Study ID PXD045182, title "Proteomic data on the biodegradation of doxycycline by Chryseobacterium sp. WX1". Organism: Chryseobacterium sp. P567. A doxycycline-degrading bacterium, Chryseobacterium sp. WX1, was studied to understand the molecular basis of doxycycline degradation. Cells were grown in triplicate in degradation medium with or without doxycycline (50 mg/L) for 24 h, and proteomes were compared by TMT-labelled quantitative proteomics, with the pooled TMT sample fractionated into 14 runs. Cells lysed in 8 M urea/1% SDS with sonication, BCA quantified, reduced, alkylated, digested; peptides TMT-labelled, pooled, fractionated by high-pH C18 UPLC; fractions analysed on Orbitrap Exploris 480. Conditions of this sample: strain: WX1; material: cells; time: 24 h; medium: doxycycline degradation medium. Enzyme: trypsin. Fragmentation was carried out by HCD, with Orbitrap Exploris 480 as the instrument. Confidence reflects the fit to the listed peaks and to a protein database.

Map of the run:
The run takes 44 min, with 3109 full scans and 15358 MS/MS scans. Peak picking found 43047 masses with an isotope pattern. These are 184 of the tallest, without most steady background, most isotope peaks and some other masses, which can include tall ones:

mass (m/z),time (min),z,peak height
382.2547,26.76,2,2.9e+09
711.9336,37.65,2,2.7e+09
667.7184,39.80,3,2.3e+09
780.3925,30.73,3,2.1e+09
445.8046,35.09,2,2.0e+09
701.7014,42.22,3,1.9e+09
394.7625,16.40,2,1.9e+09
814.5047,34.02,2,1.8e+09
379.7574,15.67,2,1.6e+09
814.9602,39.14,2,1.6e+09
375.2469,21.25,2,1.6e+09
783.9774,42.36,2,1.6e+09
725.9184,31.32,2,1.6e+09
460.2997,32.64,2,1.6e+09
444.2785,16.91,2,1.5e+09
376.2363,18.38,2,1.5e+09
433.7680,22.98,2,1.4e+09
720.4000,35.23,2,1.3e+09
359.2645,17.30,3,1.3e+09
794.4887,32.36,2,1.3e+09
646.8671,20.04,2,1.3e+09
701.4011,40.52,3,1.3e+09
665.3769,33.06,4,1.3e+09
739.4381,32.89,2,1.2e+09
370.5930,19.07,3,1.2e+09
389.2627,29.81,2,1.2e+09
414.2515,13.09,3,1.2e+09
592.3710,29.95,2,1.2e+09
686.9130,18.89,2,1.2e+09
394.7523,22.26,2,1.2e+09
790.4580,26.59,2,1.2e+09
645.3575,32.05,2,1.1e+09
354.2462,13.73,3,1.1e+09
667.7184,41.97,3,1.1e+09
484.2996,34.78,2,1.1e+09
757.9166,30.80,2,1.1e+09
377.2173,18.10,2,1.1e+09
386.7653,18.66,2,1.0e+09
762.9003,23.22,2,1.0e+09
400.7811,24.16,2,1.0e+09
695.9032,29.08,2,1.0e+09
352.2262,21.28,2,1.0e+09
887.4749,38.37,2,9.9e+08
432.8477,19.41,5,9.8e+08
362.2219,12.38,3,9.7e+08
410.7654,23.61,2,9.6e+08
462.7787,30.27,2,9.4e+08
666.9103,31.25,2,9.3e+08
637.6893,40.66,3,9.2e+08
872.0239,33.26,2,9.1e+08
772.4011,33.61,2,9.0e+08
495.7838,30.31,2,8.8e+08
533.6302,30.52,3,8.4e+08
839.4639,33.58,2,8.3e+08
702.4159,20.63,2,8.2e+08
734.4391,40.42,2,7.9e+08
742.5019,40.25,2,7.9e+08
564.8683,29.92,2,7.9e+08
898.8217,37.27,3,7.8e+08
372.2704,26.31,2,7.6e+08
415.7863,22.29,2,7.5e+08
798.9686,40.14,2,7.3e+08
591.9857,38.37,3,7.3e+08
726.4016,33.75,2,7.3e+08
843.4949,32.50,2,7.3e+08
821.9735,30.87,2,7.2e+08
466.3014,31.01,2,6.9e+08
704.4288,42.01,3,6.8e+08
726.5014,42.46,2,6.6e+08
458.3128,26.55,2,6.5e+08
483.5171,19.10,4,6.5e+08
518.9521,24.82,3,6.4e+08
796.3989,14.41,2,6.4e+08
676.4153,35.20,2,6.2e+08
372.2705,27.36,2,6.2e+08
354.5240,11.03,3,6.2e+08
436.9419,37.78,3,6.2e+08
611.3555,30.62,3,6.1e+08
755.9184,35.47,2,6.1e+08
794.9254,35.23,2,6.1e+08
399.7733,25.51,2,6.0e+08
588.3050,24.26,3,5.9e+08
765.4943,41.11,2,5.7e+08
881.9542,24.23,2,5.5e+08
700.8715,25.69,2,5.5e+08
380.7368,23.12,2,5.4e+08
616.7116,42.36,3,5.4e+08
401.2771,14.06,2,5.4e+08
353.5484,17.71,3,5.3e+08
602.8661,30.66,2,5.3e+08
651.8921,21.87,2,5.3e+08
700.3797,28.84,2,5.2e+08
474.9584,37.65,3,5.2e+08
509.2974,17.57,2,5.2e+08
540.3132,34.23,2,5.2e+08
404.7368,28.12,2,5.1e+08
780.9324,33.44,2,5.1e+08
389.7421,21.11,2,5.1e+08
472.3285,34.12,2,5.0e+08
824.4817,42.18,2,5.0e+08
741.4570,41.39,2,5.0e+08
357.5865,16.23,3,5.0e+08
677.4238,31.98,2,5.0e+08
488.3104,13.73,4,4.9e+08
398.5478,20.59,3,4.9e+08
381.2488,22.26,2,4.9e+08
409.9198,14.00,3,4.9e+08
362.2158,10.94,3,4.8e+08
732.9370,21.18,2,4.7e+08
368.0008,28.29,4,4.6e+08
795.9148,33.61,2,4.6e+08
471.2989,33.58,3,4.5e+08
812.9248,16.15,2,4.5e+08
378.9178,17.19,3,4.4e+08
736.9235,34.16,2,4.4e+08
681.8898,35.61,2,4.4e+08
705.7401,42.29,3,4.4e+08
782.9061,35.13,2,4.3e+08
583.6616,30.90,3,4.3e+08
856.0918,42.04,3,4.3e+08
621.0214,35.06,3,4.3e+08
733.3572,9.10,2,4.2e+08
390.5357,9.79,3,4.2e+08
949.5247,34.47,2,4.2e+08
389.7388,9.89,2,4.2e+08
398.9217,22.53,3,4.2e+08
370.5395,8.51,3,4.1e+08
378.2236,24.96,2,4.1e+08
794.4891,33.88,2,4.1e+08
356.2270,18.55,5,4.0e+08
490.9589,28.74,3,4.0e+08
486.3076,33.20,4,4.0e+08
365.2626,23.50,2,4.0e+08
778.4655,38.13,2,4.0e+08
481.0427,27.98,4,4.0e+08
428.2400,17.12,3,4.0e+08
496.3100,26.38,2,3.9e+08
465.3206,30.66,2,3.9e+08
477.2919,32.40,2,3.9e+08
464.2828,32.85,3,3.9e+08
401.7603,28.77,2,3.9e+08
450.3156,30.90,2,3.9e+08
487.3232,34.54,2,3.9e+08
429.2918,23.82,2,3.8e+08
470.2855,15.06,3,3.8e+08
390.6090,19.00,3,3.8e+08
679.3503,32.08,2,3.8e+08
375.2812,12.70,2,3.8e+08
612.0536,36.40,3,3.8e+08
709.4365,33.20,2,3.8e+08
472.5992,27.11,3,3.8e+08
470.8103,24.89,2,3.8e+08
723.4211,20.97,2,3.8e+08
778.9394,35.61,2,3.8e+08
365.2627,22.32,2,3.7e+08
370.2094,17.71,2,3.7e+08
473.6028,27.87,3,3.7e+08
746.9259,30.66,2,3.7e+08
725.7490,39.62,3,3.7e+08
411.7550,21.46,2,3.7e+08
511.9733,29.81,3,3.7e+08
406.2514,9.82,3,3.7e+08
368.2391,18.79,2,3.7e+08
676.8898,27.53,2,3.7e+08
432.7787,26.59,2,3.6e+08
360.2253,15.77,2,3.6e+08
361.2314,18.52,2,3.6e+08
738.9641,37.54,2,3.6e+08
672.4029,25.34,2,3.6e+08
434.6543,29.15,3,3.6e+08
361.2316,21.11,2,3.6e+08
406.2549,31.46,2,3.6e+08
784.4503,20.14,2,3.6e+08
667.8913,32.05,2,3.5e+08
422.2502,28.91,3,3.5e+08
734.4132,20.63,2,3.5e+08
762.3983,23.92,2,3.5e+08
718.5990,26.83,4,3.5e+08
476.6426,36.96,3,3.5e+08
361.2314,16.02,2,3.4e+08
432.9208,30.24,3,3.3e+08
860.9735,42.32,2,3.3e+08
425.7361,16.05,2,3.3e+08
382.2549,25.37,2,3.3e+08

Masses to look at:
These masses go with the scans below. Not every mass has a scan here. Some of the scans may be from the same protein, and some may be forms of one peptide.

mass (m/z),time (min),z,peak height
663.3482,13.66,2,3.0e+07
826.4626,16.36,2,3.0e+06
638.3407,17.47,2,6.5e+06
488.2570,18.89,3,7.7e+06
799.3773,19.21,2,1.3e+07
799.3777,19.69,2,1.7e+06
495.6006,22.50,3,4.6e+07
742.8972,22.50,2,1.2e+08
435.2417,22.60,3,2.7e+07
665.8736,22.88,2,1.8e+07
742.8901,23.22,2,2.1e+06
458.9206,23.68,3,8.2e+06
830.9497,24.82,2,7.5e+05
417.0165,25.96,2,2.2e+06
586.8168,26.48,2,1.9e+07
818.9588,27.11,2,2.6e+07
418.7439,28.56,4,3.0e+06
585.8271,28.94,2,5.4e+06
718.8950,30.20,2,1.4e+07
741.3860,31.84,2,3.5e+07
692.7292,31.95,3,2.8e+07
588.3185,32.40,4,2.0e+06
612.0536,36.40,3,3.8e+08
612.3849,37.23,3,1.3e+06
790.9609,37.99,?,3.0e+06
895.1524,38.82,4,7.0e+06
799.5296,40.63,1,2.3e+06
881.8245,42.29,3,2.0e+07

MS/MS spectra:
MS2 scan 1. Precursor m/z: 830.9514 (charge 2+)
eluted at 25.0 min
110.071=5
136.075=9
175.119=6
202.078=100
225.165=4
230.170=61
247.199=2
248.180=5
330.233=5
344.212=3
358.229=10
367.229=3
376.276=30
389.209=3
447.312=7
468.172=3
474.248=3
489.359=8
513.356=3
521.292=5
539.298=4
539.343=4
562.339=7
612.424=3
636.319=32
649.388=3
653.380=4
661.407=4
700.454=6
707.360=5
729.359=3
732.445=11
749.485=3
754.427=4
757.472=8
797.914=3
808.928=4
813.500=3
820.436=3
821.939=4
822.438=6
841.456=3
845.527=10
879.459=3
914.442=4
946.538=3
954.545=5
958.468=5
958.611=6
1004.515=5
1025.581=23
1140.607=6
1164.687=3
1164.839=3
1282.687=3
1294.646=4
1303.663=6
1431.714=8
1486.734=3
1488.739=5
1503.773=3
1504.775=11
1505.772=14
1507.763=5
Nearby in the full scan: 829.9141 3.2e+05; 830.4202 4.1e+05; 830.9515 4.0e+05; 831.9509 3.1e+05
ID: (+229.16)-QYDALSTNYK(+229.16) (99%)
Protein: OmpA-like domain-containing protein (EU348_01860, A0A411DI26, Chryseobacterium indologenes)
Identified fragments: 376.28: y1; 539.34: y2; 653.38: y3; 754.43: y4; 841.46: y5; 954.55: y6; 1025.58: y7; 1140.61: y8; 1303.66: y9; 358.23: b1; 521.29: b2; 636.32: b3; 707.36: b4; 820.44: b5; 330.23: a1; 821.94: p-18^2+; 822.44: p-17^2+; 136.08: Imm-Y; 230.17: intact tag

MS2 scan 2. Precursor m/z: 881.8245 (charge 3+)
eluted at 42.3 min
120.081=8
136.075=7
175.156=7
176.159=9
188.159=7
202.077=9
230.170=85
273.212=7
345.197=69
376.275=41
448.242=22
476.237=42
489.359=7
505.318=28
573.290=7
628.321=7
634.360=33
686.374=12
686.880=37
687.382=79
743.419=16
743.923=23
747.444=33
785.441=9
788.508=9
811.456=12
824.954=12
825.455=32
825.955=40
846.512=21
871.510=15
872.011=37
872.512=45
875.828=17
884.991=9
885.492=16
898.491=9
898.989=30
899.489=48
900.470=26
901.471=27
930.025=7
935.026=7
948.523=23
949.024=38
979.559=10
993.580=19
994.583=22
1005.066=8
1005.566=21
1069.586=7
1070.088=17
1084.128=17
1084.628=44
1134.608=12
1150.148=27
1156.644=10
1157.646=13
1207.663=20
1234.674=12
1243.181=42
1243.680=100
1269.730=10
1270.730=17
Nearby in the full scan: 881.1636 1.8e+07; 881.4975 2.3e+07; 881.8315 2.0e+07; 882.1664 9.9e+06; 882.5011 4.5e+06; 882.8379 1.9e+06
ID: (+229.16)-DMPIVDK(+229.16)DLYFVIEEK(+229.16) as its M+2 isotope (90%)
Protein: Protein translocase subunit SecA (secA, A0A1Z3W5Y9, Chryseobacterium indologenes)
Identified fragments: 376.28: y1; 505.32: y2; 634.36: y3; 747.44: y4; 846.51: y5; 993.58: y6; 1156.64: y7; 1269.73: y8; 871.51: y10^2+; 345.20: b1; 476.24: b2; 573.29: b3; 686.37: b4; 785.44: b5; 900.47: b6; 686.88: b8^2+; 743.42: b9^2+; 824.95: b10^2+; 898.49: b11^2+; 448.24: a2; 120.08: Imm-F; 136.08: Imm-Y; 230.17: intact tag; 687.38: b8^2+ 13C; 743.92: b9^2+ 13C; 825.46: b10^2+ 13C; 825.96: b10^2+ 13C2; 872.01: y10^2+ 13C; 872.51: y10^2+ 13C2; 898.99: b11^2+ 13C; 899.49: b11^2+ 13C2; 901.47: b6 13C; 994.58: y6 13C; 1157.65: y7 13C; 1270.73: y8 13C

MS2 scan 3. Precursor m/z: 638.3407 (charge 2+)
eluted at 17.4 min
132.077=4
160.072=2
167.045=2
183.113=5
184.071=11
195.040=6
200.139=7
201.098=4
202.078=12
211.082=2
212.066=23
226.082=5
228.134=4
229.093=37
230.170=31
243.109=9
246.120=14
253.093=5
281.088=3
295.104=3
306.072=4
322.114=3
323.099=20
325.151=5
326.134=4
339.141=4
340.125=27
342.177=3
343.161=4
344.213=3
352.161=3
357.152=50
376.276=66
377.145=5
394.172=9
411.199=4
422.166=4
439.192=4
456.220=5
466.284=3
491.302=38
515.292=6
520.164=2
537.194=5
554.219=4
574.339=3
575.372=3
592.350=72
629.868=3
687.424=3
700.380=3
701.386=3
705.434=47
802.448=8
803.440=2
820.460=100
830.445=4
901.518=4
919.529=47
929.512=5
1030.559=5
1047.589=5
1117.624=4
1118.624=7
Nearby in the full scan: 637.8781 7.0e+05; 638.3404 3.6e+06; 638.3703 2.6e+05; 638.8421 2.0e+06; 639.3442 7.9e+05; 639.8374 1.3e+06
ID: NNQVDLTDK(+229.16) (99%)
Protein: Protein translocase subunit SecA (secA, A0A1Z3W5Y9, Chryseobacterium indologenes)
Identified fragments: 376.28: y1; 491.30: y2; 592.35: y3; 705.43: y4; 820.46: y5; 919.53: y6; 1047.59: y7; 229.09: b2; 357.15: b3; 456.22: b4; 574.34: y3-18; 687.42: y4-18; 344.21: y4-18^2+; 802.45: y5-18; 803.44: y5-17; 901.52: y6-18; 1030.56: y7-17; 515.29: y7-18^2+; 211.08: b2-18; 212.07: b2-17; 339.14: b3-18; 340.13: b3-17; 439.19: b4-17; 554.22: b5-17; 201.10: a2; 200.14: int. QV-28; 228.13: int. QV; 243.11: int. NQ; 342.18: int. NQV; 343.16: int. QVD; 230.17: intact tag

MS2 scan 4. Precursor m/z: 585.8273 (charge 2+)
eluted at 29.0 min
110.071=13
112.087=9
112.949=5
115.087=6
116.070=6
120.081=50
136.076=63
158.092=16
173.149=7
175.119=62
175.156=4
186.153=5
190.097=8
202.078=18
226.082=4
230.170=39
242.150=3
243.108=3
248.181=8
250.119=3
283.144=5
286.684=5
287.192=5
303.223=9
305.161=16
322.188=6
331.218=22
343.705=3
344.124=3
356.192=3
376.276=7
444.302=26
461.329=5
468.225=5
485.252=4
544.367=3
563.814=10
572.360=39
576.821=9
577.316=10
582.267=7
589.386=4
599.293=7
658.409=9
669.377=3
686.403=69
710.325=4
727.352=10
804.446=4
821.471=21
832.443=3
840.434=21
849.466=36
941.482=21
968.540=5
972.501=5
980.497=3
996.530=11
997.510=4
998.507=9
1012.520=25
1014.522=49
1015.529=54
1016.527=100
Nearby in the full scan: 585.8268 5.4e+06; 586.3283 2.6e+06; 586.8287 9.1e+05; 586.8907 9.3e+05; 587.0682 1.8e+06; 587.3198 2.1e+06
ID: (+229.16)-TLQNYFR (99%)
Protein: Protein translocase subunit SecA (secA, A0A1Z3W5Y9, Chryseobacterium indologenes)
Identified fragments: 175.12: y1; 322.19: y2; 485.25: y3; 599.29: y4; 727.35: y5; 840.43: y6; 331.22: b1; 444.30: b2; 572.36: b3; 686.40: b4; 849.47: b5; 996.53: b6; 158.09: y1-17; 305.16: y2-17; 468.23: y3-17; 582.27: y4-17; 710.33: y5-17; 669.38: b4-17; 832.44: b5-17; 303.22: a1; 544.37: a3; 658.41: a4; 821.47: a5; 968.54: a6; 576.82: p-18^2+; 577.32: p-17^2+; 242.15: int. LQ; 243.11: int. QN; 356.19: int. LQN; 112.09: Imm-R-17; 120.08: Imm-F; 136.08: Imm-Y; 230.17: intact tag

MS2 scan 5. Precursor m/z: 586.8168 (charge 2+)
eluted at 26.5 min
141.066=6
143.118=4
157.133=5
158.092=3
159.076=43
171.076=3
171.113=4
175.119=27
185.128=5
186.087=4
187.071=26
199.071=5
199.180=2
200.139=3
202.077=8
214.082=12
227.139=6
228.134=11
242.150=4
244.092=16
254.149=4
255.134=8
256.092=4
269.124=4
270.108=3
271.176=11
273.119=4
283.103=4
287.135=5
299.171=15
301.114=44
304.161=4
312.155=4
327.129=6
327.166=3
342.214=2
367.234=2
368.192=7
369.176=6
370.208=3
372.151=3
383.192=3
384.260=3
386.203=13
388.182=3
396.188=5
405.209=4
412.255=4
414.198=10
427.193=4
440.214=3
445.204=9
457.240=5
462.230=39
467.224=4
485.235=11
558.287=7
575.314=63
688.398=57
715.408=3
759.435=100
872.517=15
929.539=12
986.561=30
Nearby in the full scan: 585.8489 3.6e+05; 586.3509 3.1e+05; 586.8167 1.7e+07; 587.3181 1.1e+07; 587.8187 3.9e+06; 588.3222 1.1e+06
ID: DAGGLAIIGTER (99%)
Protein: Protein translocase subunit SecA (secA, A0A1Z3W5Y9, Chryseobacterium indologenes)
Identified fragments: 175.12: y1; 304.16: y2; 405.21: y3; 462.23: y4; 575.31: y5; 688.40: y6; 759.44: y7; 872.52: y8; 929.54: y9; 986.56: y10; 187.07: b2; 244.09: b3; 301.11: b4; 414.20: b5; 485.24: b6; 158.09: y1-17; 287.14: y2-17; 388.18: y3-17; 445.20: y4-17; 558.29: y5-17; 283.10: b4-18; 396.19: b5-18; 467.22: b6-18; 159.08: a2; 273.12: a4; 386.20: a5; 457.24: a6; 143.12: int. GL-28; 157.13: int. LA-28; 171.11: int. GL; 185.13: int. LA; 186.09: int. AGG; 228.13: int. GGL; 242.15: int. GLA; 299.17: int. AGGL

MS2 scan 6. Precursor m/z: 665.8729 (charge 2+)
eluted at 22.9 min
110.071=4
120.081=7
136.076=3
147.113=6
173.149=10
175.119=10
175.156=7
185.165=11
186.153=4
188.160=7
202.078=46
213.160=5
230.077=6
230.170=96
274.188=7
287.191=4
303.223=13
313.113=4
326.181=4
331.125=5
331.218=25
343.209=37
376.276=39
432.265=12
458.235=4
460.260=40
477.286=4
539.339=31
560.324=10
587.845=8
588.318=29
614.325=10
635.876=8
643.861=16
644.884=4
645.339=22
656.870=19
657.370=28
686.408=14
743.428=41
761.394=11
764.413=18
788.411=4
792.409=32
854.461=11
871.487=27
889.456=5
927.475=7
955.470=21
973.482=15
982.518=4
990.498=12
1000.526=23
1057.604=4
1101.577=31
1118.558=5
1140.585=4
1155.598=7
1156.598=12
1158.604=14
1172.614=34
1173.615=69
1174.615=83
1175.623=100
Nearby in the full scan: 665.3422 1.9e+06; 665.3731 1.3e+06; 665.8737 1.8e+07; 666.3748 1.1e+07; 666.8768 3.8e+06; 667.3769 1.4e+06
ID: (+229.16)-TEQGFYK(+229.16) (95%)
Protein: 3-hydroxyacyl-CoA dehydrogenase/enoyl-CoA hydratase family protein (EU348_21955, A0A411DTQ5, Chryseobacterium indologenes)
Identified fragments: 376.28: y1; 539.34: y2; 686.41: y3; 743.43: y4; 871.49: y5; 1000.53: y6; 331.22: b1; 460.26: b2; 588.32: b3; 645.34: b4; 792.41: b5; 955.47: b6; 854.46: y5-17; 982.52: y6-18; 303.22: a1; 432.27: a2; 560.32: a3; 764.41: a5; 927.48: a6; 656.87: p-18^2+; 120.08: Imm-F; 136.08: Imm-Y; 230.17: intact tag; 657.37: p-18^2+ 13C

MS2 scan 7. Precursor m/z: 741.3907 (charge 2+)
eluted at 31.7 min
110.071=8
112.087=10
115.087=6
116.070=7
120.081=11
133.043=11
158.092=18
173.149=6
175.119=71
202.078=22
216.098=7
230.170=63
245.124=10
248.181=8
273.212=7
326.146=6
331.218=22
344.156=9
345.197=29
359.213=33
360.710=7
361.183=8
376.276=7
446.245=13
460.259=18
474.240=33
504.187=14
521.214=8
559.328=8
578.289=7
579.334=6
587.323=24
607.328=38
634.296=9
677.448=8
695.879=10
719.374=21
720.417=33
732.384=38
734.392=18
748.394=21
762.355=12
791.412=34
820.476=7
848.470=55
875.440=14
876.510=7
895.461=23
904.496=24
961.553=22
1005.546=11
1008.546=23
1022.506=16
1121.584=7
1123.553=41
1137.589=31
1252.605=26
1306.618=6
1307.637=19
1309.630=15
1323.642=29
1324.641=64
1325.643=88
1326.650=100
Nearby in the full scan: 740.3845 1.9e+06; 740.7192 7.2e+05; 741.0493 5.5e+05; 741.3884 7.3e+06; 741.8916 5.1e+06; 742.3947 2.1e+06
ID: (+229.16)-ETFLQLC(+57.02)GER (90%)
Protein: 3-hydroxyacyl-CoA dehydrogenase/enoyl-CoA hydratase family protein (EU348_21955, A0A411DTQ5, Chryseobacterium indologenes)
Identified fragments: 175.12: y1; 361.18: y3; 521.21: y4; 634.30: y5; 762.36: y6; 875.44: y7; 1022.51: y8; 1123.55: y9; 359.21: b1; 460.26: b2; 607.33: b3; 720.42: b4; 848.47: b5; 961.55: b6; 1121.58: b7; 1307.64: b9; 158.09: y1-17; 344.16: y3-17; 504.19: y4-17; 331.22: a1; 579.33: a3; 820.48: a5; 732.38: p-18^2+; 112.09: Imm-R-17; 120.08: Imm-F; 133.04: Imm-C(cam); 230.17: intact tag

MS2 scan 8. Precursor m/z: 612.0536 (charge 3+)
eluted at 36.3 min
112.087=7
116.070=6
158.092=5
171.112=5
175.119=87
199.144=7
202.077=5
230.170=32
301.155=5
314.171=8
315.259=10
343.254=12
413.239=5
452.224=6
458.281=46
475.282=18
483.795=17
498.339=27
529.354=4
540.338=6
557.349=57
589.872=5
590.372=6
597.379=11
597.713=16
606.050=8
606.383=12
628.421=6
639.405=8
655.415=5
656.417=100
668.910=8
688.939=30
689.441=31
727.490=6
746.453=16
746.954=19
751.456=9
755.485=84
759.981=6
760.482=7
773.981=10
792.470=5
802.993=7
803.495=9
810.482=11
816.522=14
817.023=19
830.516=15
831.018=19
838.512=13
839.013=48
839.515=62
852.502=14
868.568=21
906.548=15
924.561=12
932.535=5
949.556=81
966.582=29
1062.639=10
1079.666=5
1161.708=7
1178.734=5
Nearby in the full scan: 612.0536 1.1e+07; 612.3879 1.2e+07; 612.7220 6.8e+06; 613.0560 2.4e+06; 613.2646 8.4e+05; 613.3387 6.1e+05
ID: (+229.16)-LDVVVIPTNRPILR (99%)
Protein: Protein translocase subunit SecA (secA, A0A1Z3W5Y9, Chryseobacterium indologenes)
Identified fragments: 175.12: y1; 498.34: y4; 966.58: y8; 483.80: y8^2+; 1079.67: y9; 540.34: y9^2+; 1178.73: y10; 589.87: y10^2+; 639.41: y11^2+; 688.94: y12^2+; 746.45: y13^2+; 343.25: b1; 458.28: b2; 557.35: b3; 656.42: b4; 755.49: b5; 868.57: b6; 668.91: b10^2+; 773.98: b12^2+; 830.52: b13^2+; 158.09: y1-17; 751.46: y6-17; 852.50: y7-17; 949.56: y8-17; 475.28: y8-17^2+; 1062.64: y9-17; 1161.71: y10-17; 315.26: a1; 529.35: a3; 628.42: a4; 727.49: a5; 606.05: p-18^3+; 606.38: p-17^3+; 199.14: int. VV; 314.17: int. DVV; 413.24: int. DVVV; 112.09: Imm-R-17; 230.17: intact tag; 590.37: y10^2+ 13C; 689.44: y12^2+ 13C; 746.95: y13^2+ 13C; 831.02: b13^2+ 13C

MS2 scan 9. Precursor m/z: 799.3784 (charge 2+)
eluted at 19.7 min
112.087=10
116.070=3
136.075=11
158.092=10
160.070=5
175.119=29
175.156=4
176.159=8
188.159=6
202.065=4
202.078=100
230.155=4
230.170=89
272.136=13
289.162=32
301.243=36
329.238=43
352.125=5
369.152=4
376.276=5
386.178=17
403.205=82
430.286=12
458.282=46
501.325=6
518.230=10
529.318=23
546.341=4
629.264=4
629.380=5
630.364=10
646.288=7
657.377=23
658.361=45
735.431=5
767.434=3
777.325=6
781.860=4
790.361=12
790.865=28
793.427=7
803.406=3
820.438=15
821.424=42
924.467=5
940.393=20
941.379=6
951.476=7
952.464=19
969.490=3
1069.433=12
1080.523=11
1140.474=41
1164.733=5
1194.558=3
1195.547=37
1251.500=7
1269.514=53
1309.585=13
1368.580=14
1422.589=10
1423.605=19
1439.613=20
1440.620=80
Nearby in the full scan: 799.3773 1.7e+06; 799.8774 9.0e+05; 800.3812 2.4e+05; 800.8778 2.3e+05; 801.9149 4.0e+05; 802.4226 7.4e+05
ID: (+229.16)-VEAQ(+0.98)YMQDNNR (99%)
Protein: Protein translocase subunit SecA (secA, A0A1Z3W5Y9, Chryseobacterium indologenes)
Identified fragments: 175.12: y1; 289.16: y2; 403.21: y3; 518.23: y4; 646.29: y5; 777.33: y6; 940.39: y7; 1069.43: y8; 1140.47: y9; 1269.51: y10; 329.24: b1; 458.28: b2; 529.32: b3; 658.36: b4; 821.42: b5; 952.46: b6; 1080.52: b7; 1195.55: b8; 1309.59: b9; 158.09: y1-17; 272.14: y2-17; 386.18: y3-17; 629.26: y5-17; 1251.50: y10-18; 803.41: b5-18; 301.24: a1; 430.29: a2; 501.33: a3; 630.36: a4; 793.43: a5; 924.47: a6; 790.87: p-17^2+; 112.09: Imm-R-17; 136.08: Imm-Y; 230.17: intact tag

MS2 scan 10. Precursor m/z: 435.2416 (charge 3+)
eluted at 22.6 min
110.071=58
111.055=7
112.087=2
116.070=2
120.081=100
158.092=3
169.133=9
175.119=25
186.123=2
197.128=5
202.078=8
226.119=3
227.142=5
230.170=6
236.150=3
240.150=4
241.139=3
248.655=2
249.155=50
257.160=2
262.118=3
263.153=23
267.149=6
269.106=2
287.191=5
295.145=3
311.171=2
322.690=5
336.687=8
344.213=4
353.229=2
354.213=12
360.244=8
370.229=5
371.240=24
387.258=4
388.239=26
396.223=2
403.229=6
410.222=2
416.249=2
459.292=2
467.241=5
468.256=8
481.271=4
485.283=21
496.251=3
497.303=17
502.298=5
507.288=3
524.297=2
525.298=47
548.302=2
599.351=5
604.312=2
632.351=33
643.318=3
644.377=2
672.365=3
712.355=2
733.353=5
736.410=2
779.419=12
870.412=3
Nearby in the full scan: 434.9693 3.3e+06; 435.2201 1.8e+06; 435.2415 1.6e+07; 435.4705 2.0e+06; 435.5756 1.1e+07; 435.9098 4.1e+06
ID: (+229.16)-GTHFFNPVR (99%)
Protein: 3-hydroxyacyl-CoA dehydrogenase/enoyl-CoA hydratase family protein (EU348_21955, A0A411DTQ5, Chryseobacterium indologenes)
Identified fragments: 175.12: y1; 371.24: y3; 186.12: y3^2+; 485.28: y4; 632.35: y5; 779.42: y6; 287.19: b1; 388.24: b2; 525.30: b3; 263.15: b3^2+; 672.37: b4; 336.69: b4^2+; 410.22: b5^2+; 467.24: b6^2+; 158.09: y1-17; 257.16: y2-17; 353.23: y3-18; 354.21: y3-17; 468.26: y4-17; 370.23: b2-18; 507.29: b3-18; 360.24: a2; 497.30: a3; 169.13: int. PV-28; 197.13: int. PV; 262.12: int. FN; 267.15: int. FF-28; 295.15: int. FF; 311.17: int. NPV; 110.07: Imm-H; 112.09: Imm-R-17; 120.08: Imm-F; 230.17: intact tag

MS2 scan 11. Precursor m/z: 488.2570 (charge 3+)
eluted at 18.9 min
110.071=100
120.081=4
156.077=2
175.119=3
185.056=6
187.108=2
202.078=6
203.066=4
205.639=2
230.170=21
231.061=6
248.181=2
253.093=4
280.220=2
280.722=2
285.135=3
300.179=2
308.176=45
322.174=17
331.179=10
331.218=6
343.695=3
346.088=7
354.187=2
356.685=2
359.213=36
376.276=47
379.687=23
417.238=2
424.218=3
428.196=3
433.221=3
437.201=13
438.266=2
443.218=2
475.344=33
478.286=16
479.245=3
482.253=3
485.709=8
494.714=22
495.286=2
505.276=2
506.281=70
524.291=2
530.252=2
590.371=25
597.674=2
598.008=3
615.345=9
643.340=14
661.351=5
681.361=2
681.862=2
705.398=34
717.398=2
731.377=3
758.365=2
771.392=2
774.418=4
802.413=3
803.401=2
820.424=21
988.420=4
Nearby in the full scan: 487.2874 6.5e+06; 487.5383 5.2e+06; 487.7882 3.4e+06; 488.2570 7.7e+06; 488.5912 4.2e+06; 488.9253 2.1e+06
ID: (+229.16)-EFHN(+0.98)DDVK(+229.16) (99%)
Protein: 3-hydroxyacyl-CoA dehydrogenase/enoyl-CoA hydratase family protein (EU348_21955, A0A411DTQ5, Chryseobacterium indologenes)
Identified fragments: 376.28: y1; 475.34: y2; 590.37: y3; 705.40: y4; 820.42: y5; 479.25: y6^2+; 359.21: b1; 506.28: b2; 643.34: b3; 322.17: b3^2+; 758.37: b4; 379.69: b4^2+; 437.20: b5^2+; 988.42: b6; 494.71: b6^2+; 802.41: y5-18; 803.40: y5-17; 428.20: b5-18^2+; 485.71: b6-18^2+; 331.22: a1; 478.29: a2; 615.35: a3; 482.25: p-18^3+; 203.07: int. N(+0.98)D-28; 231.06: int. N(+0.98)D; 253.09: int. HN(+0.98); 285.14: int. FH; 346.09: int. N(+0.98)DD; 110.07: Imm-H; 120.08: Imm-F; 230.17: intact tag

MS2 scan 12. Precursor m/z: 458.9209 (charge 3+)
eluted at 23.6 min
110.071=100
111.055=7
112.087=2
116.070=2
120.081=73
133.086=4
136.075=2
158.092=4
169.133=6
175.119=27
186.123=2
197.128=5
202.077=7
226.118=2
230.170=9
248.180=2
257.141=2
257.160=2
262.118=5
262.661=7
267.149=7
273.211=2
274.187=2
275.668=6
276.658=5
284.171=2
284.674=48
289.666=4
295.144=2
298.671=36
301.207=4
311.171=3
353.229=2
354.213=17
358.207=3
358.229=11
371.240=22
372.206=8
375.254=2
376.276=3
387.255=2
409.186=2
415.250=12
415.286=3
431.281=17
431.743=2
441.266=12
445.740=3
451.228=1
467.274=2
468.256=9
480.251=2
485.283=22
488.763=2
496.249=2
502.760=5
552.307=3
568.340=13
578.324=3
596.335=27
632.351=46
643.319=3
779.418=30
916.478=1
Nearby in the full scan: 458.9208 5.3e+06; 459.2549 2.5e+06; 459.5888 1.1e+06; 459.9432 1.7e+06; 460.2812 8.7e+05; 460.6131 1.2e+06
Against scan 10, the neutral mass is about 71.04 Da heavier. Recurring here: scan 10's y1, y3, y3^2+, y4, y5 and y6. Shifted by that mass, divided by the ion's charge: scan 10's b1 to 358.23 (b2 here), b3 to 596.34 (b4 here), b3^2+ to 298.67 (b4^2+ here), b4^2+ to 372.21 (b5^2+ here), b5^2+ to 445.74 (b6^2+ here).
ID: (+229.16)-AGTHFFNPVR (99%)
Protein: 3-hydroxyacyl-CoA dehydrogenase/enoyl-CoA hydratase family protein (EU348_21955, A0A411DTQ5, Chryseobacterium indologenes)
Identified fragments: 175.12: y1; 274.19: y2; 371.24: y3; 186.12: y3^2+; 485.28: y4; 632.35: y5; 779.42: y6; 916.48: y7; 301.21: b1; 358.23: b2; 596.34: b4; 298.67: b4^2+; 372.21: b5^2+; 445.74: b6^2+; 502.76: b7^2+; 158.09: y1-17; 257.16: y2-17; 353.23: y3-18; 354.21: y3-17; 467.27: y4-18; 468.26: y4-17; 441.27: b3-18; 578.32: b4-18; 289.67: b4-18^2+; 273.21: a1; 431.28: a3; 568.34: a4; 169.13: int. PV-28; 197.13: int. PV; 262.12: int. FN; 267.15: int. FF-28; 295.14: int. FF; 311.17: int. NPV; 409.19: int. FFN; 110.07: Imm-H; 112.09: Imm-R-17; 120.08: Imm-F; 230.17: intact tag

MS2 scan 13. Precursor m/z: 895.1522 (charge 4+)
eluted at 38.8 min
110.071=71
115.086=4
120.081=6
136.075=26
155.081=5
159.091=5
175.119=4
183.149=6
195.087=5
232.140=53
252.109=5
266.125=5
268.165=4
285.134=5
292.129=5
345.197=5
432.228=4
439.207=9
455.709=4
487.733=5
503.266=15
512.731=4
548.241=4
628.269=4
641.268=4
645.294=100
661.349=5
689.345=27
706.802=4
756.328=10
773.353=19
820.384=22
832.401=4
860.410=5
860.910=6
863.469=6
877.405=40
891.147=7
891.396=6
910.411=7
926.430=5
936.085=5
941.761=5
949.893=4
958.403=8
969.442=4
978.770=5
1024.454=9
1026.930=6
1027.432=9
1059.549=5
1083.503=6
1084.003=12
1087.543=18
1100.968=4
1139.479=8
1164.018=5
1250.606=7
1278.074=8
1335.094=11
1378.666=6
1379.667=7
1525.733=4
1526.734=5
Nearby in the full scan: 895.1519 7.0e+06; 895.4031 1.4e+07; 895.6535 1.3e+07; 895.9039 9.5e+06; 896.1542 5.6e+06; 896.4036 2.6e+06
ID: (+229.16)-DSAWMGPLYQFHGMSIDC(+57.02)IDNHQPNSDGR (99%)
Protein: Protein translocase subunit SecA (secA, A0A1Z3W5Y9, Chryseobacterium indologenes)
Identified fragments: 175.12: y1; 232.14: y2; 548.24: y5; 645.29: y6; 773.35: y7; 910.41: y8; 455.71: y8^2+; 1024.45: y9; 512.73: y9^2+; 1139.48: y10; 706.80: y12^2+; 958.40: y17^2+; 1026.93: y18^2+; 345.20: b1; 432.23: b2; 503.27: b3; 689.35: b4; 820.38: b5; 877.41: b6; 1087.54: b8; 1250.61: b9; 1378.67: b10; 1525.73: b11; 860.41: b13^2+; 969.44: b15^2+; 1083.50: b17^2+; 628.27: y6-17; 756.33: y7-17; 949.89: y17-17^2+; 661.35: a4; 1059.55: a8; 155.08: int. GP; 195.09: int. HG; 252.11: int. NH; 266.13: int. HQ; 268.17: int. GPL; 285.13: int. FH; 292.13: int. YQ; 110.07: Imm-H; 120.08: Imm-F; 136.08: Imm-Y; 159.09: Imm-W; 860.91: b13^2+ 13C; 1027.43: y18^2+ 13C; 1084.00: b17^2+ 13C; 1379.67: b10 13C; 1526.73: b11 13C

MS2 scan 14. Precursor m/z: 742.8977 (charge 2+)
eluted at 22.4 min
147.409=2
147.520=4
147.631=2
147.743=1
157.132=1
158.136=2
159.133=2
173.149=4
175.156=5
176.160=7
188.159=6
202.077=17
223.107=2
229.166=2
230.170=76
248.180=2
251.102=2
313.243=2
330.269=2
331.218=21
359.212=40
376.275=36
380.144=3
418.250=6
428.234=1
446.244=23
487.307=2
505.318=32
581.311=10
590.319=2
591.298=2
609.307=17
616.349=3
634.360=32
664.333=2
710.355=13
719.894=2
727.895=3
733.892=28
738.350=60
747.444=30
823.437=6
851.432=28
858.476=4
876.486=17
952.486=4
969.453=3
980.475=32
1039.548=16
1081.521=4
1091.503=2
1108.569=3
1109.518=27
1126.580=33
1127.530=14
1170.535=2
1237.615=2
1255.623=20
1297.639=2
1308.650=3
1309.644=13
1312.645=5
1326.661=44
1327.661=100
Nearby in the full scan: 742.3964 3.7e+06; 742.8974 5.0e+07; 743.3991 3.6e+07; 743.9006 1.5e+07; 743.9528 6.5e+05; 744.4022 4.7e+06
ID: (+229.16)-ESYEIEEK(+229.16) (99%)
Protein: Protein translocase subunit SecA (secA, A0A1Z3W5Y9, Chryseobacterium indologenes)
Identified fragments: 376.28: y1; 505.32: y2; 634.36: y3; 747.44: y4; 876.49: y5; 1039.55: y6; 1126.58: y7; 359.21: b1; 446.24: b2; 609.31: b3; 738.35: b4; 851.43: b5; 980.48: b6; 1109.52: b7; 487.31: y2-18; 616.35: y3-18; 858.48: y5-18; 1108.57: y7-18; 428.23: b2-18; 591.30: b3-18; 1091.50: b7-18; 331.22: a1; 418.25: a2; 581.31: a3; 710.36: a4; 823.44: a5; 952.49: a6; 1081.52: a7; 733.89: p-18^2+; 223.11: int. SY-28; 251.10: int. SY; 380.14: int. SYE; 230.17: intact tag

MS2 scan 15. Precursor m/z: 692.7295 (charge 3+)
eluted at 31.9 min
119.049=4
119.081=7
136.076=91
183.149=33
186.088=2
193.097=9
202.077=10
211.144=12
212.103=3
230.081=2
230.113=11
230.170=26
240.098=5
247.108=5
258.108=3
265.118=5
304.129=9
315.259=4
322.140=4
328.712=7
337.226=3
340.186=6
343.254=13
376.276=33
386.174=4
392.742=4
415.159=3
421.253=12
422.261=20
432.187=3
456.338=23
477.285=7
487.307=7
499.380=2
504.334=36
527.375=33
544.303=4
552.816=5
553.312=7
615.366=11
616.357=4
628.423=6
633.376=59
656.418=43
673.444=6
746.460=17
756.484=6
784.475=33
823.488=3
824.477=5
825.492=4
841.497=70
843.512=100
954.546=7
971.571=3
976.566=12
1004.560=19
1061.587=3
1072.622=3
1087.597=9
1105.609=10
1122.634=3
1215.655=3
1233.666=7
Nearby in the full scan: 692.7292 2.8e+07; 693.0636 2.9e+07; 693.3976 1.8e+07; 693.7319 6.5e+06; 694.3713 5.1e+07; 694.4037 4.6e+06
ID: (+229.16)-LLAEQGYTQPIEQK(+229.16) (99%)
Protein: 3-hydroxyacyl-CoA dehydrogenase/enoyl-CoA hydratase family protein (EU348_21955, A0A411DTQ5, Chryseobacterium indologenes)
Identified fragments: 376.28: y1; 504.33: y2; 633.38: y3; 746.46: y4; 843.51: y5; 422.26: y5^2+; 971.57: y6; 1072.62: y7; 343.25: b1; 456.34: b2; 527.38: b3; 656.42: b4; 784.48: b5; 841.50: b6; 1004.56: b7; 1105.61: b8; 1233.67: b9; 487.31: y2-17; 615.37: y3-18; 954.55: y6-17; 477.29: y6-18^2+; 823.49: b6-18; 824.48: b6-17; 1087.60: b8-18; 1215.66: b9-18; 315.26: a1; 499.38: a3; 628.42: a4; 756.48: a5; 976.57: a7; 183.15: int. PI-28; 186.09: int. QG; 211.14: int. PI; 212.10: int. TQ-18; 230.11: int. TQ; 240.10: int. EQ-18; 247.11: int. YT-18; 258.11: int. EQ; 265.12: int. YT; 304.13: int. GYT-18; 322.14: int. GYT; 340.19: int. PIE; 136.08: Imm-Y; 230.17: intact tag

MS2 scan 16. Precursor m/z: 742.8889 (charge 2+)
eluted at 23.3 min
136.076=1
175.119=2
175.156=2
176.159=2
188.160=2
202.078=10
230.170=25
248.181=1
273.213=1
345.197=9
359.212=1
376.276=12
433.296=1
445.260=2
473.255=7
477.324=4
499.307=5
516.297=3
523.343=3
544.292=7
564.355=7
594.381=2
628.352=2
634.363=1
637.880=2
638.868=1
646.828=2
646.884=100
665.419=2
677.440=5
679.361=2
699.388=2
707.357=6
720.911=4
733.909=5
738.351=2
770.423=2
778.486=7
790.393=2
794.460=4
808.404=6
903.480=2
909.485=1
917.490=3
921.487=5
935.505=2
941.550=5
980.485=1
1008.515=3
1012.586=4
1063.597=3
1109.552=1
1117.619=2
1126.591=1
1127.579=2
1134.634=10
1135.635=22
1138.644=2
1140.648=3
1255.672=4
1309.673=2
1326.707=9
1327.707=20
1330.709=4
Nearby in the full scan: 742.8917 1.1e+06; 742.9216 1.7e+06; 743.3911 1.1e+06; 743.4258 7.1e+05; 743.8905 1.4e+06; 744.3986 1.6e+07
ID: (+229.16)-ESYEIEEK(+229.16) (50%)
Protein: Protein translocase subunit SecA (secA, A0A1Z3W5Y9, Chryseobacterium indologenes), if the peptide is right
Identified fragments: 376.28: y1; 634.36: y3; 1126.59: y7; 359.21: b1; 738.35: b4; 980.49: b6; 1109.55: y7-17; 136.08: Imm-Y; 230.17: intact tag

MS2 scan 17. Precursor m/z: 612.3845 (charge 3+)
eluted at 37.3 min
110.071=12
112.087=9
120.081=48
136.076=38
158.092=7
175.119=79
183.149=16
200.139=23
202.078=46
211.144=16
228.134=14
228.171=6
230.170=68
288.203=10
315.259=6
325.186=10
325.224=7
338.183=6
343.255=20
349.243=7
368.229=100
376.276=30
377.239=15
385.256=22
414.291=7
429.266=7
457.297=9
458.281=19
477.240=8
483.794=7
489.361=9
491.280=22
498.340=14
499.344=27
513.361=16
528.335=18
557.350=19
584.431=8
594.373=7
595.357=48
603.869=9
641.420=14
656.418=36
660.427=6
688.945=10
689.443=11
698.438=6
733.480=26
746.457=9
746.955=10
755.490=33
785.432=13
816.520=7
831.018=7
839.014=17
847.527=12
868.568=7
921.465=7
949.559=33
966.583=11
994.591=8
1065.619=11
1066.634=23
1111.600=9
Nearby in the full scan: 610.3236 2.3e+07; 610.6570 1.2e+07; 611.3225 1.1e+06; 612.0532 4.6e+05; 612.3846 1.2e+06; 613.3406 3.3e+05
ID: (+229.16)-LDVVVIPTNRPILR as its M+1 isotope (90%)
Protein: Protein translocase subunit SecA (secA, A0A1Z3W5Y9, Chryseobacterium indologenes)
Identified fragments: 175.12: y1; 288.20: y2; 498.34: y4; 966.58: y8; 483.79: y8^2+; 688.95: y12^2+; 746.46: y13^2+; 343.26: b1; 458.28: b2; 557.35: b3; 656.42: b4; 755.49: b5; 868.57: b6; 158.09: y1-17; 949.56: y8-17; 315.26: a1; 112.09: Imm-R-17; 230.17: intact tag; 689.44: y12^2+ 13C; 746.96: y13^2+ 13C

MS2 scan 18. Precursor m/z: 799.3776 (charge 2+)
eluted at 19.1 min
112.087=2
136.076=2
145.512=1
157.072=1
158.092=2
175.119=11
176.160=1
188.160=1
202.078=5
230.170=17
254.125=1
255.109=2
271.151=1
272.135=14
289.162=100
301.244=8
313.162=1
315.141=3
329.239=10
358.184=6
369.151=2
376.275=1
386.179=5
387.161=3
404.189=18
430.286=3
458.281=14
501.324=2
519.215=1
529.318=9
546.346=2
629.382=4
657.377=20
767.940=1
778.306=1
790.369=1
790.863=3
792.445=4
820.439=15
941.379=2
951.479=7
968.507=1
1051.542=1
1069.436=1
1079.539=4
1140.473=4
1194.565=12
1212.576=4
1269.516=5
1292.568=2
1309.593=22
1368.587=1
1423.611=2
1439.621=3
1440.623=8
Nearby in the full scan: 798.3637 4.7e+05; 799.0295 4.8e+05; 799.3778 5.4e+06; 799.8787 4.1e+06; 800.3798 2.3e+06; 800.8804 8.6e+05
The same precursor as scan 9. A modification may sit on another residue here, which would move the fragments between the two sites. The peaks in common include that scan's b2, b3, b9, y1, y2, y8, y9 and y10.
ID: (+229.16)-VEAQYMQDN(+0.98)NR (99%)
Protein: Protein translocase subunit SecA (secA, A0A1Z3W5Y9, Chryseobacterium indologenes)
Identified fragments: 175.12: y1; 289.16: y2; 404.19: y3; 519.22: y4; 941.38: y7; 1069.44: y8; 1140.47: y9; 1269.52: y10; 329.24: b1; 458.28: b2; 529.32: b3; 657.38: b4; 820.44: b5; 951.48: b6; 1079.54: b7; 1194.57: b8; 1309.59: b9; 158.09: y1-17; 271.15: y2-18; 272.14: y2-17; 386.18: y3-18; 387.16: y3-17; 1292.57: b9-17; 301.24: a1; 430.29: a2; 501.32: a3; 629.38: a4; 792.45: a5; 1051.54: a7; 790.37: p-18^2+; 790.86: p-17^2+; 112.09: Imm-R-17; 136.08: Imm-Y; 230.17: intact tag

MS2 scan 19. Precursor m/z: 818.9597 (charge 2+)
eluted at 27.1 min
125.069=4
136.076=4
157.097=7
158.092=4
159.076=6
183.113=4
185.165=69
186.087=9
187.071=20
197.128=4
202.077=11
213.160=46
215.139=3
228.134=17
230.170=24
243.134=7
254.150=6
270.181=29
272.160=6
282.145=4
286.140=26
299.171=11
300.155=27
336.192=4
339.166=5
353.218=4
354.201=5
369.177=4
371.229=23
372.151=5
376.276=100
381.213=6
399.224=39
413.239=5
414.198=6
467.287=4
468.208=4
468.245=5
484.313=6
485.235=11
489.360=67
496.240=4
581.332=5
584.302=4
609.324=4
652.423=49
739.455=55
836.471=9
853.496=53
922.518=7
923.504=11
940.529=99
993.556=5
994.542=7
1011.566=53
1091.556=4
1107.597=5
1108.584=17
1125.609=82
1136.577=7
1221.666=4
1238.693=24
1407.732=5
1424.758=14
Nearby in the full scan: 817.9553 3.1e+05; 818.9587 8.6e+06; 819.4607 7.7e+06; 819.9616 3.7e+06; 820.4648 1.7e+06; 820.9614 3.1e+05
ID: LVGEINASNSYIK(+229.16) (99%)
Protein: OmpA-like domain-containing protein (EU348_01860, A0A411DI26, Chryseobacterium indologenes)
Identified fragments: 376.28: y1; 489.36: y2; 652.42: y3; 739.46: y4; 853.50: y5; 940.53: y6; 1011.57: y7; 1125.61: y8; 1238.69: y9; 1424.76: y11; 213.16: b2; 270.18: b3; 399.22: b4; 836.47: y5-17; 922.52: y6-18; 923.50: y6-17; 993.56: y7-18; 994.54: y7-17; 1107.60: y8-18; 1108.58: y8-17; 1221.67: y9-17; 1407.73: y11-17; 381.21: b4-18; 609.32: b6-17; 185.17: a2; 371.23: a4; 157.10: int. VG; 158.09: int. NA-28; 159.08: int. AS; 186.09: int. NA; 187.07: int. GE; 215.14: int. EI-28; 228.13: int. IN; 243.13: int. EI; 282.15: int. GEI-18; 286.14: int. VGE; 299.17: int. INA; 300.16: int. GEI; 414.20: int. GEIN; 136.08: Imm-Y; 230.17: intact tag

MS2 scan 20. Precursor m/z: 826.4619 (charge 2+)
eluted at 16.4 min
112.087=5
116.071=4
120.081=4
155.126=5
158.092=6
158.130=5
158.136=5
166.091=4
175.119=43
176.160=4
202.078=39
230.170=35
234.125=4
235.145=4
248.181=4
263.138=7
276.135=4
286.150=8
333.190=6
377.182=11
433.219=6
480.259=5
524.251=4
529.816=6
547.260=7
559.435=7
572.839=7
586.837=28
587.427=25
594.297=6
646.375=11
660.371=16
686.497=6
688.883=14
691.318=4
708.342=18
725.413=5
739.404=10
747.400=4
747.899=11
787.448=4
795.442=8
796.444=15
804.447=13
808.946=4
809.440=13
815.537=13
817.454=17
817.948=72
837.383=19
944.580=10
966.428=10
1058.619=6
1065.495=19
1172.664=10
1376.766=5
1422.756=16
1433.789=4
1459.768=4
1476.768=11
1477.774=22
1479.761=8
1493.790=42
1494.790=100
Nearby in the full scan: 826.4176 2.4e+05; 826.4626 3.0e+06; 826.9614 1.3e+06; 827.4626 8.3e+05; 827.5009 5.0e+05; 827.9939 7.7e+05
ID: (+229.16)-K(+229.16)VEENNFGTR (99%)
Protein: Protein translocase subunit SecA (secA, A0A1Z3W5Y9, Chryseobacterium indologenes)
Identified fragments: 175.12: y1; 333.19: y3; 480.26: y4; 594.30: y5; 708.34: y6; 837.38: y7; 966.43: y8; 1065.50: y9; 587.43: b1; 686.50: b2; 815.54: b3; 944.58: b4; 1058.62: b5; 529.82: b5^2+; 1172.66: b6; 586.84: b6^2+; 660.37: b7^2+; 1376.77: b8; 688.88: b8^2+; 739.40: b9^2+; 158.09: y1-17; 691.32: y6-17; 559.44: a1; 817.45: p-18^2+; 817.95: p-17^2+; 112.09: Imm-R-17; 120.08: Imm-F; 230.17: intact tag

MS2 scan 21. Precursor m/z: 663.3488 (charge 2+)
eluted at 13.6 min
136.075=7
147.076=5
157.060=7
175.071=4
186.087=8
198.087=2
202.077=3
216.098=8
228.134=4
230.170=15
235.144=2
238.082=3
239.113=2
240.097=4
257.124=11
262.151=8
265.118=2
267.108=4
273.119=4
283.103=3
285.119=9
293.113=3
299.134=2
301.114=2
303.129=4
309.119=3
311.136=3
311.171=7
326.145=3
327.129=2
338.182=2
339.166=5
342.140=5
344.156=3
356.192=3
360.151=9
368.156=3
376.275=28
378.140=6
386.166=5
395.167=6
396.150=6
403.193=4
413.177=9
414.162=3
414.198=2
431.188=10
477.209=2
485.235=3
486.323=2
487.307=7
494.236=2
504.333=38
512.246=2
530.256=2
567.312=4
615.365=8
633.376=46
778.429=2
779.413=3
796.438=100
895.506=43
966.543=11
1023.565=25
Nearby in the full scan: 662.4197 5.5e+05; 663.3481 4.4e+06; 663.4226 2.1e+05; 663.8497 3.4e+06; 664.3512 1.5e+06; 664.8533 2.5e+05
ID: SSQGAVYEQK(+229.16) (99%)
Protein: Protein translocase subunit SecA (secA, A0A1Z3W5Y9, Chryseobacterium indologenes)
Identified fragments: 376.28: y1; 504.33: y2; 633.38: y3; 796.44: y4; 895.51: y5; 966.54: y6; 1023.57: y7; 175.07: b2; 303.13: b3; 360.15: b4; 431.19: b5; 530.26: b6; 486.32: y2-18; 487.31: y2-17; 615.37: y3-18; 778.43: y4-18; 779.41: y4-17; 567.31: y8-18^2+; 157.06: b2-18; 285.12: b3-18; 342.14: b4-18; 413.18: b5-18; 414.16: b5-17; 512.25: b6-18; 147.08: a2; 403.19: a5; 186.09: int. QG; 198.09: int. SQ-18; 216.10: int. SQ; 228.13: int. GAV; 257.12: int. QGA; 265.12: int. YE-28; 273.12: int. SQG; 293.11: int. YE; 344.16: int. SQGA; 356.19: int. QGAV; 136.08: Imm-Y; 230.17: intact tag

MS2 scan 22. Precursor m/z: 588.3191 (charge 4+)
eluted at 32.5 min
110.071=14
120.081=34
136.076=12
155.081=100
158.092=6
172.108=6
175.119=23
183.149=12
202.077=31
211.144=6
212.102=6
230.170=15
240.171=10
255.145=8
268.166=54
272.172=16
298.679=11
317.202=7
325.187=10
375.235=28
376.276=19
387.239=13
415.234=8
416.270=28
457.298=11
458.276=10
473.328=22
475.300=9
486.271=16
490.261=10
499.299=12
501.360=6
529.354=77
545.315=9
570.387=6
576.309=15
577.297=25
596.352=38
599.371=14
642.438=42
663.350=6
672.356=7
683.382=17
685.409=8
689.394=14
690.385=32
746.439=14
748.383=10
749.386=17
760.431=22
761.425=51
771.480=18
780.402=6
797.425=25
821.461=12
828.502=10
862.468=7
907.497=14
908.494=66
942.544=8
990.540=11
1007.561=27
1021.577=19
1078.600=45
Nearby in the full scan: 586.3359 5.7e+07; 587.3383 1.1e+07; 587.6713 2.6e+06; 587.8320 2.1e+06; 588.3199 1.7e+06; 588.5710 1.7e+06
ID: (+229.16)-SVLIEGNTDNAPLNSPNLPR (99%)
Protein: OmpA-like domain-containing protein (EU348_01860, A0A411DI26, Chryseobacterium indologenes)
Identified fragments: 175.12: y1; 272.17: y2; 499.30: y4; 596.35: y5; 298.68: y5^2+; 683.38: y6; 797.43: y7; 1007.56: y9; 1078.60: y10; 317.20: b1; 416.27: b2; 529.35: b3; 642.44: b4; 771.48: b5; 828.50: b6; 942.54: b7; 158.09: y1-17; 255.15: y2-17; 780.40: y7-17; 990.54: y9-17; 501.36: a3; 325.19: int. PLN; 230.17: intact tag

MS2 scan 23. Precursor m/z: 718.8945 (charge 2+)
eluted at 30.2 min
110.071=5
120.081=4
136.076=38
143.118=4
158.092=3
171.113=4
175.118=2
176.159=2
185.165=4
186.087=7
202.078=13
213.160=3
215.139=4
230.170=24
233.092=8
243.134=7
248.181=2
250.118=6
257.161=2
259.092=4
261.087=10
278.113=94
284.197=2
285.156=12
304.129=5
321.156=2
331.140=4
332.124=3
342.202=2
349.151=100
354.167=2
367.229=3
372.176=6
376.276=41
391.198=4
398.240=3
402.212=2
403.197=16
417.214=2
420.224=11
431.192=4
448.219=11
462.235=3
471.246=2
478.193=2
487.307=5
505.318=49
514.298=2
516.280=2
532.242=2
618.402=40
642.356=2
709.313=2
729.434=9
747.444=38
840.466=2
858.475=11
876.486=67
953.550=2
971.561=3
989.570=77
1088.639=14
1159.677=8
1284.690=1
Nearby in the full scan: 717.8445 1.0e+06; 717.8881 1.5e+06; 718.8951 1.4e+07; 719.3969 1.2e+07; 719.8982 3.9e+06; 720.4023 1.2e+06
ID: YNAVIEEIEK(+229.16) (99%)
Protein: a variant or close relative of Protein translocase subunit SecA (secA, A0A1Z3W5Y9, Chryseobacterium indologenes)
Identified fragments: 376.28: y1; 505.32: y2; 618.40: y3; 747.44: y4; 876.49: y5; 989.57: y6; 1088.64: y7; 1159.68: y8; 278.11: b2; 349.15: b3; 448.22: b4; 487.31: y2-18; 729.43: y4-18; 858.48: y5-18; 971.56: y6-18; 261.09: b2-17; 331.14: b3-18; 332.12: b3-17; 431.19: b4-17; 250.12: a2; 321.16: a3; 420.22: a4; 143.12: int. AV-28; 158.09: int. NA-28; 171.11: int. AV; 185.17: int. VI-28; 186.09: int. NA; 213.16: int. VI; 215.14: int. IE-28; 243.13: int. IE; 259.09: int. EE; 284.20: int. AVI; 285.16: int. NAV; 342.20: int. VIE; 354.17: int. IEE-18; 372.18: int. IEE; 398.24: int. NAVI; 471.25: int. VIEE; 136.08: Imm-Y; 230.17: intact tag

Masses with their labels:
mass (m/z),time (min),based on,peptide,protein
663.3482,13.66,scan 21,SSQGAVYEQK(+229.16),secA
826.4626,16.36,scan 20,(+229.16)-K(+229.16)VEENNFGTR,secA
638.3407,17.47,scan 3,NNQVDLTDK(+229.16),secA
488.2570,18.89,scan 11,(+229.16)-EFHN(+0.98)DDVK(+229.16),3-hydroxyacyl-CoA dehydrogenase/enoyl-CoA hydratase family protein (A0A411DTQ5)
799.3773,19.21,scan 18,(+229.16)-VEAQYMQDN(+0.98)NR,secA
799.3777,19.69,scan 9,(+229.16)-VEAQ(+0.98)YMQDNNR,secA
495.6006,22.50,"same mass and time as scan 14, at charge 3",(+229.16)-ESYEIEEK(+229.16),secA
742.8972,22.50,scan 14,(+229.16)-ESYEIEEK(+229.16),secA
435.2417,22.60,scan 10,(+229.16)-GTHFFNPVR,3-hydroxyacyl-CoA dehydrogenase/enoyl-CoA hydratase family protein (A0A411DTQ5)
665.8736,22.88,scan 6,(+229.16)-TEQGFYK(+229.16),3-hydroxyacyl-CoA dehydrogenase/enoyl-CoA hydratase family protein (A0A411DTQ5)
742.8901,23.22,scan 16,(+229.16)-ESYEIEEK(+229.16) (only a guess),"secA, if the peptide is right"
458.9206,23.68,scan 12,(+229.16)-AGTHFFNPVR,3-hydroxyacyl-CoA dehydrogenase/enoyl-CoA hydratase family protein (A0A411DTQ5)
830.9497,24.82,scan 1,(+229.16)-QYDALSTNYK(+229.16),OmpA-like domain-containing protein (A0A411DI26)
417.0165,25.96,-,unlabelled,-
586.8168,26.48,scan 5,DAGGLAIIGTER,secA
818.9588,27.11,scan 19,LVGEINASNSYIK(+229.16),OmpA-like domain-containing protein (A0A411DI26)
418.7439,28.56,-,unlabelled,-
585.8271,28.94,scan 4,(+229.16)-TLQNYFR,secA
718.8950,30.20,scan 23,YNAVIEEIEK(+229.16),a variant or close relative of secA
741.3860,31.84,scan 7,(+229.16)-ETFLQLC(+57.02)GER,3-hydroxyacyl-CoA dehydrogenase/enoyl-CoA hydratase family protein (A0A411DTQ5)
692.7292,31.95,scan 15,(+229.16)-LLAEQGYTQPIEQK(+229.16),3-hydroxyacyl-CoA dehydrogenase/enoyl-CoA hydratase family protein (A0A411DTQ5)
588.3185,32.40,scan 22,(+229.16)-SVLIEGNTDNAPLNSPNLPR,OmpA-like domain-containing protein (A0A411DI26)
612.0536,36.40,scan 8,(+229.16)-LDVVVIPTNRPILR,secA
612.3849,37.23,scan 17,(+229.16)-LDVVVIPTNRPILR as its M+1 isotope,secA
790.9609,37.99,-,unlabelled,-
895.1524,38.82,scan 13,(+229.16)-DSAWMGPLYQFHGMSIDC(+57.02)IDNHQPNSDGR,secA
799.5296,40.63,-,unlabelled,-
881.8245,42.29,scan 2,(+229.16)-DMPIVDK(+229.16)DLYFVIEEK(+229.16) as its M+2 isotope,secA

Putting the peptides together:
- Scans 1, 19 and 22: 3 peptides of OmpA-like domain-containing protein (EU348_01860, A0A411DI26, Chryseobacterium indologenes). These scans cover residues 24-33, 91-103 and 183-202 of its 277 residues.
- Scans 2, 3, 4, 5, 8, 9, 13, 14, 17, 18, 20, 21 and 23: 11 peptides of Protein translocase subunit SecA (secA, A0A1Z3W5Y9, Chryseobacterium indologenes) or of its close relatives. Scan 16 may belong here too.
- Scans 6, 7, 10, 11, 12 and 15: 6 peptides of 3-hydroxyacyl-CoA dehydrogenase/enoyl-CoA hydratase family protein (EU348_21955, A0A411DTQ5, Chryseobacterium indologenes). These scans cover residues 157-166, 302-308, 635-642, 695-708 and 770-779 of its 797 residues.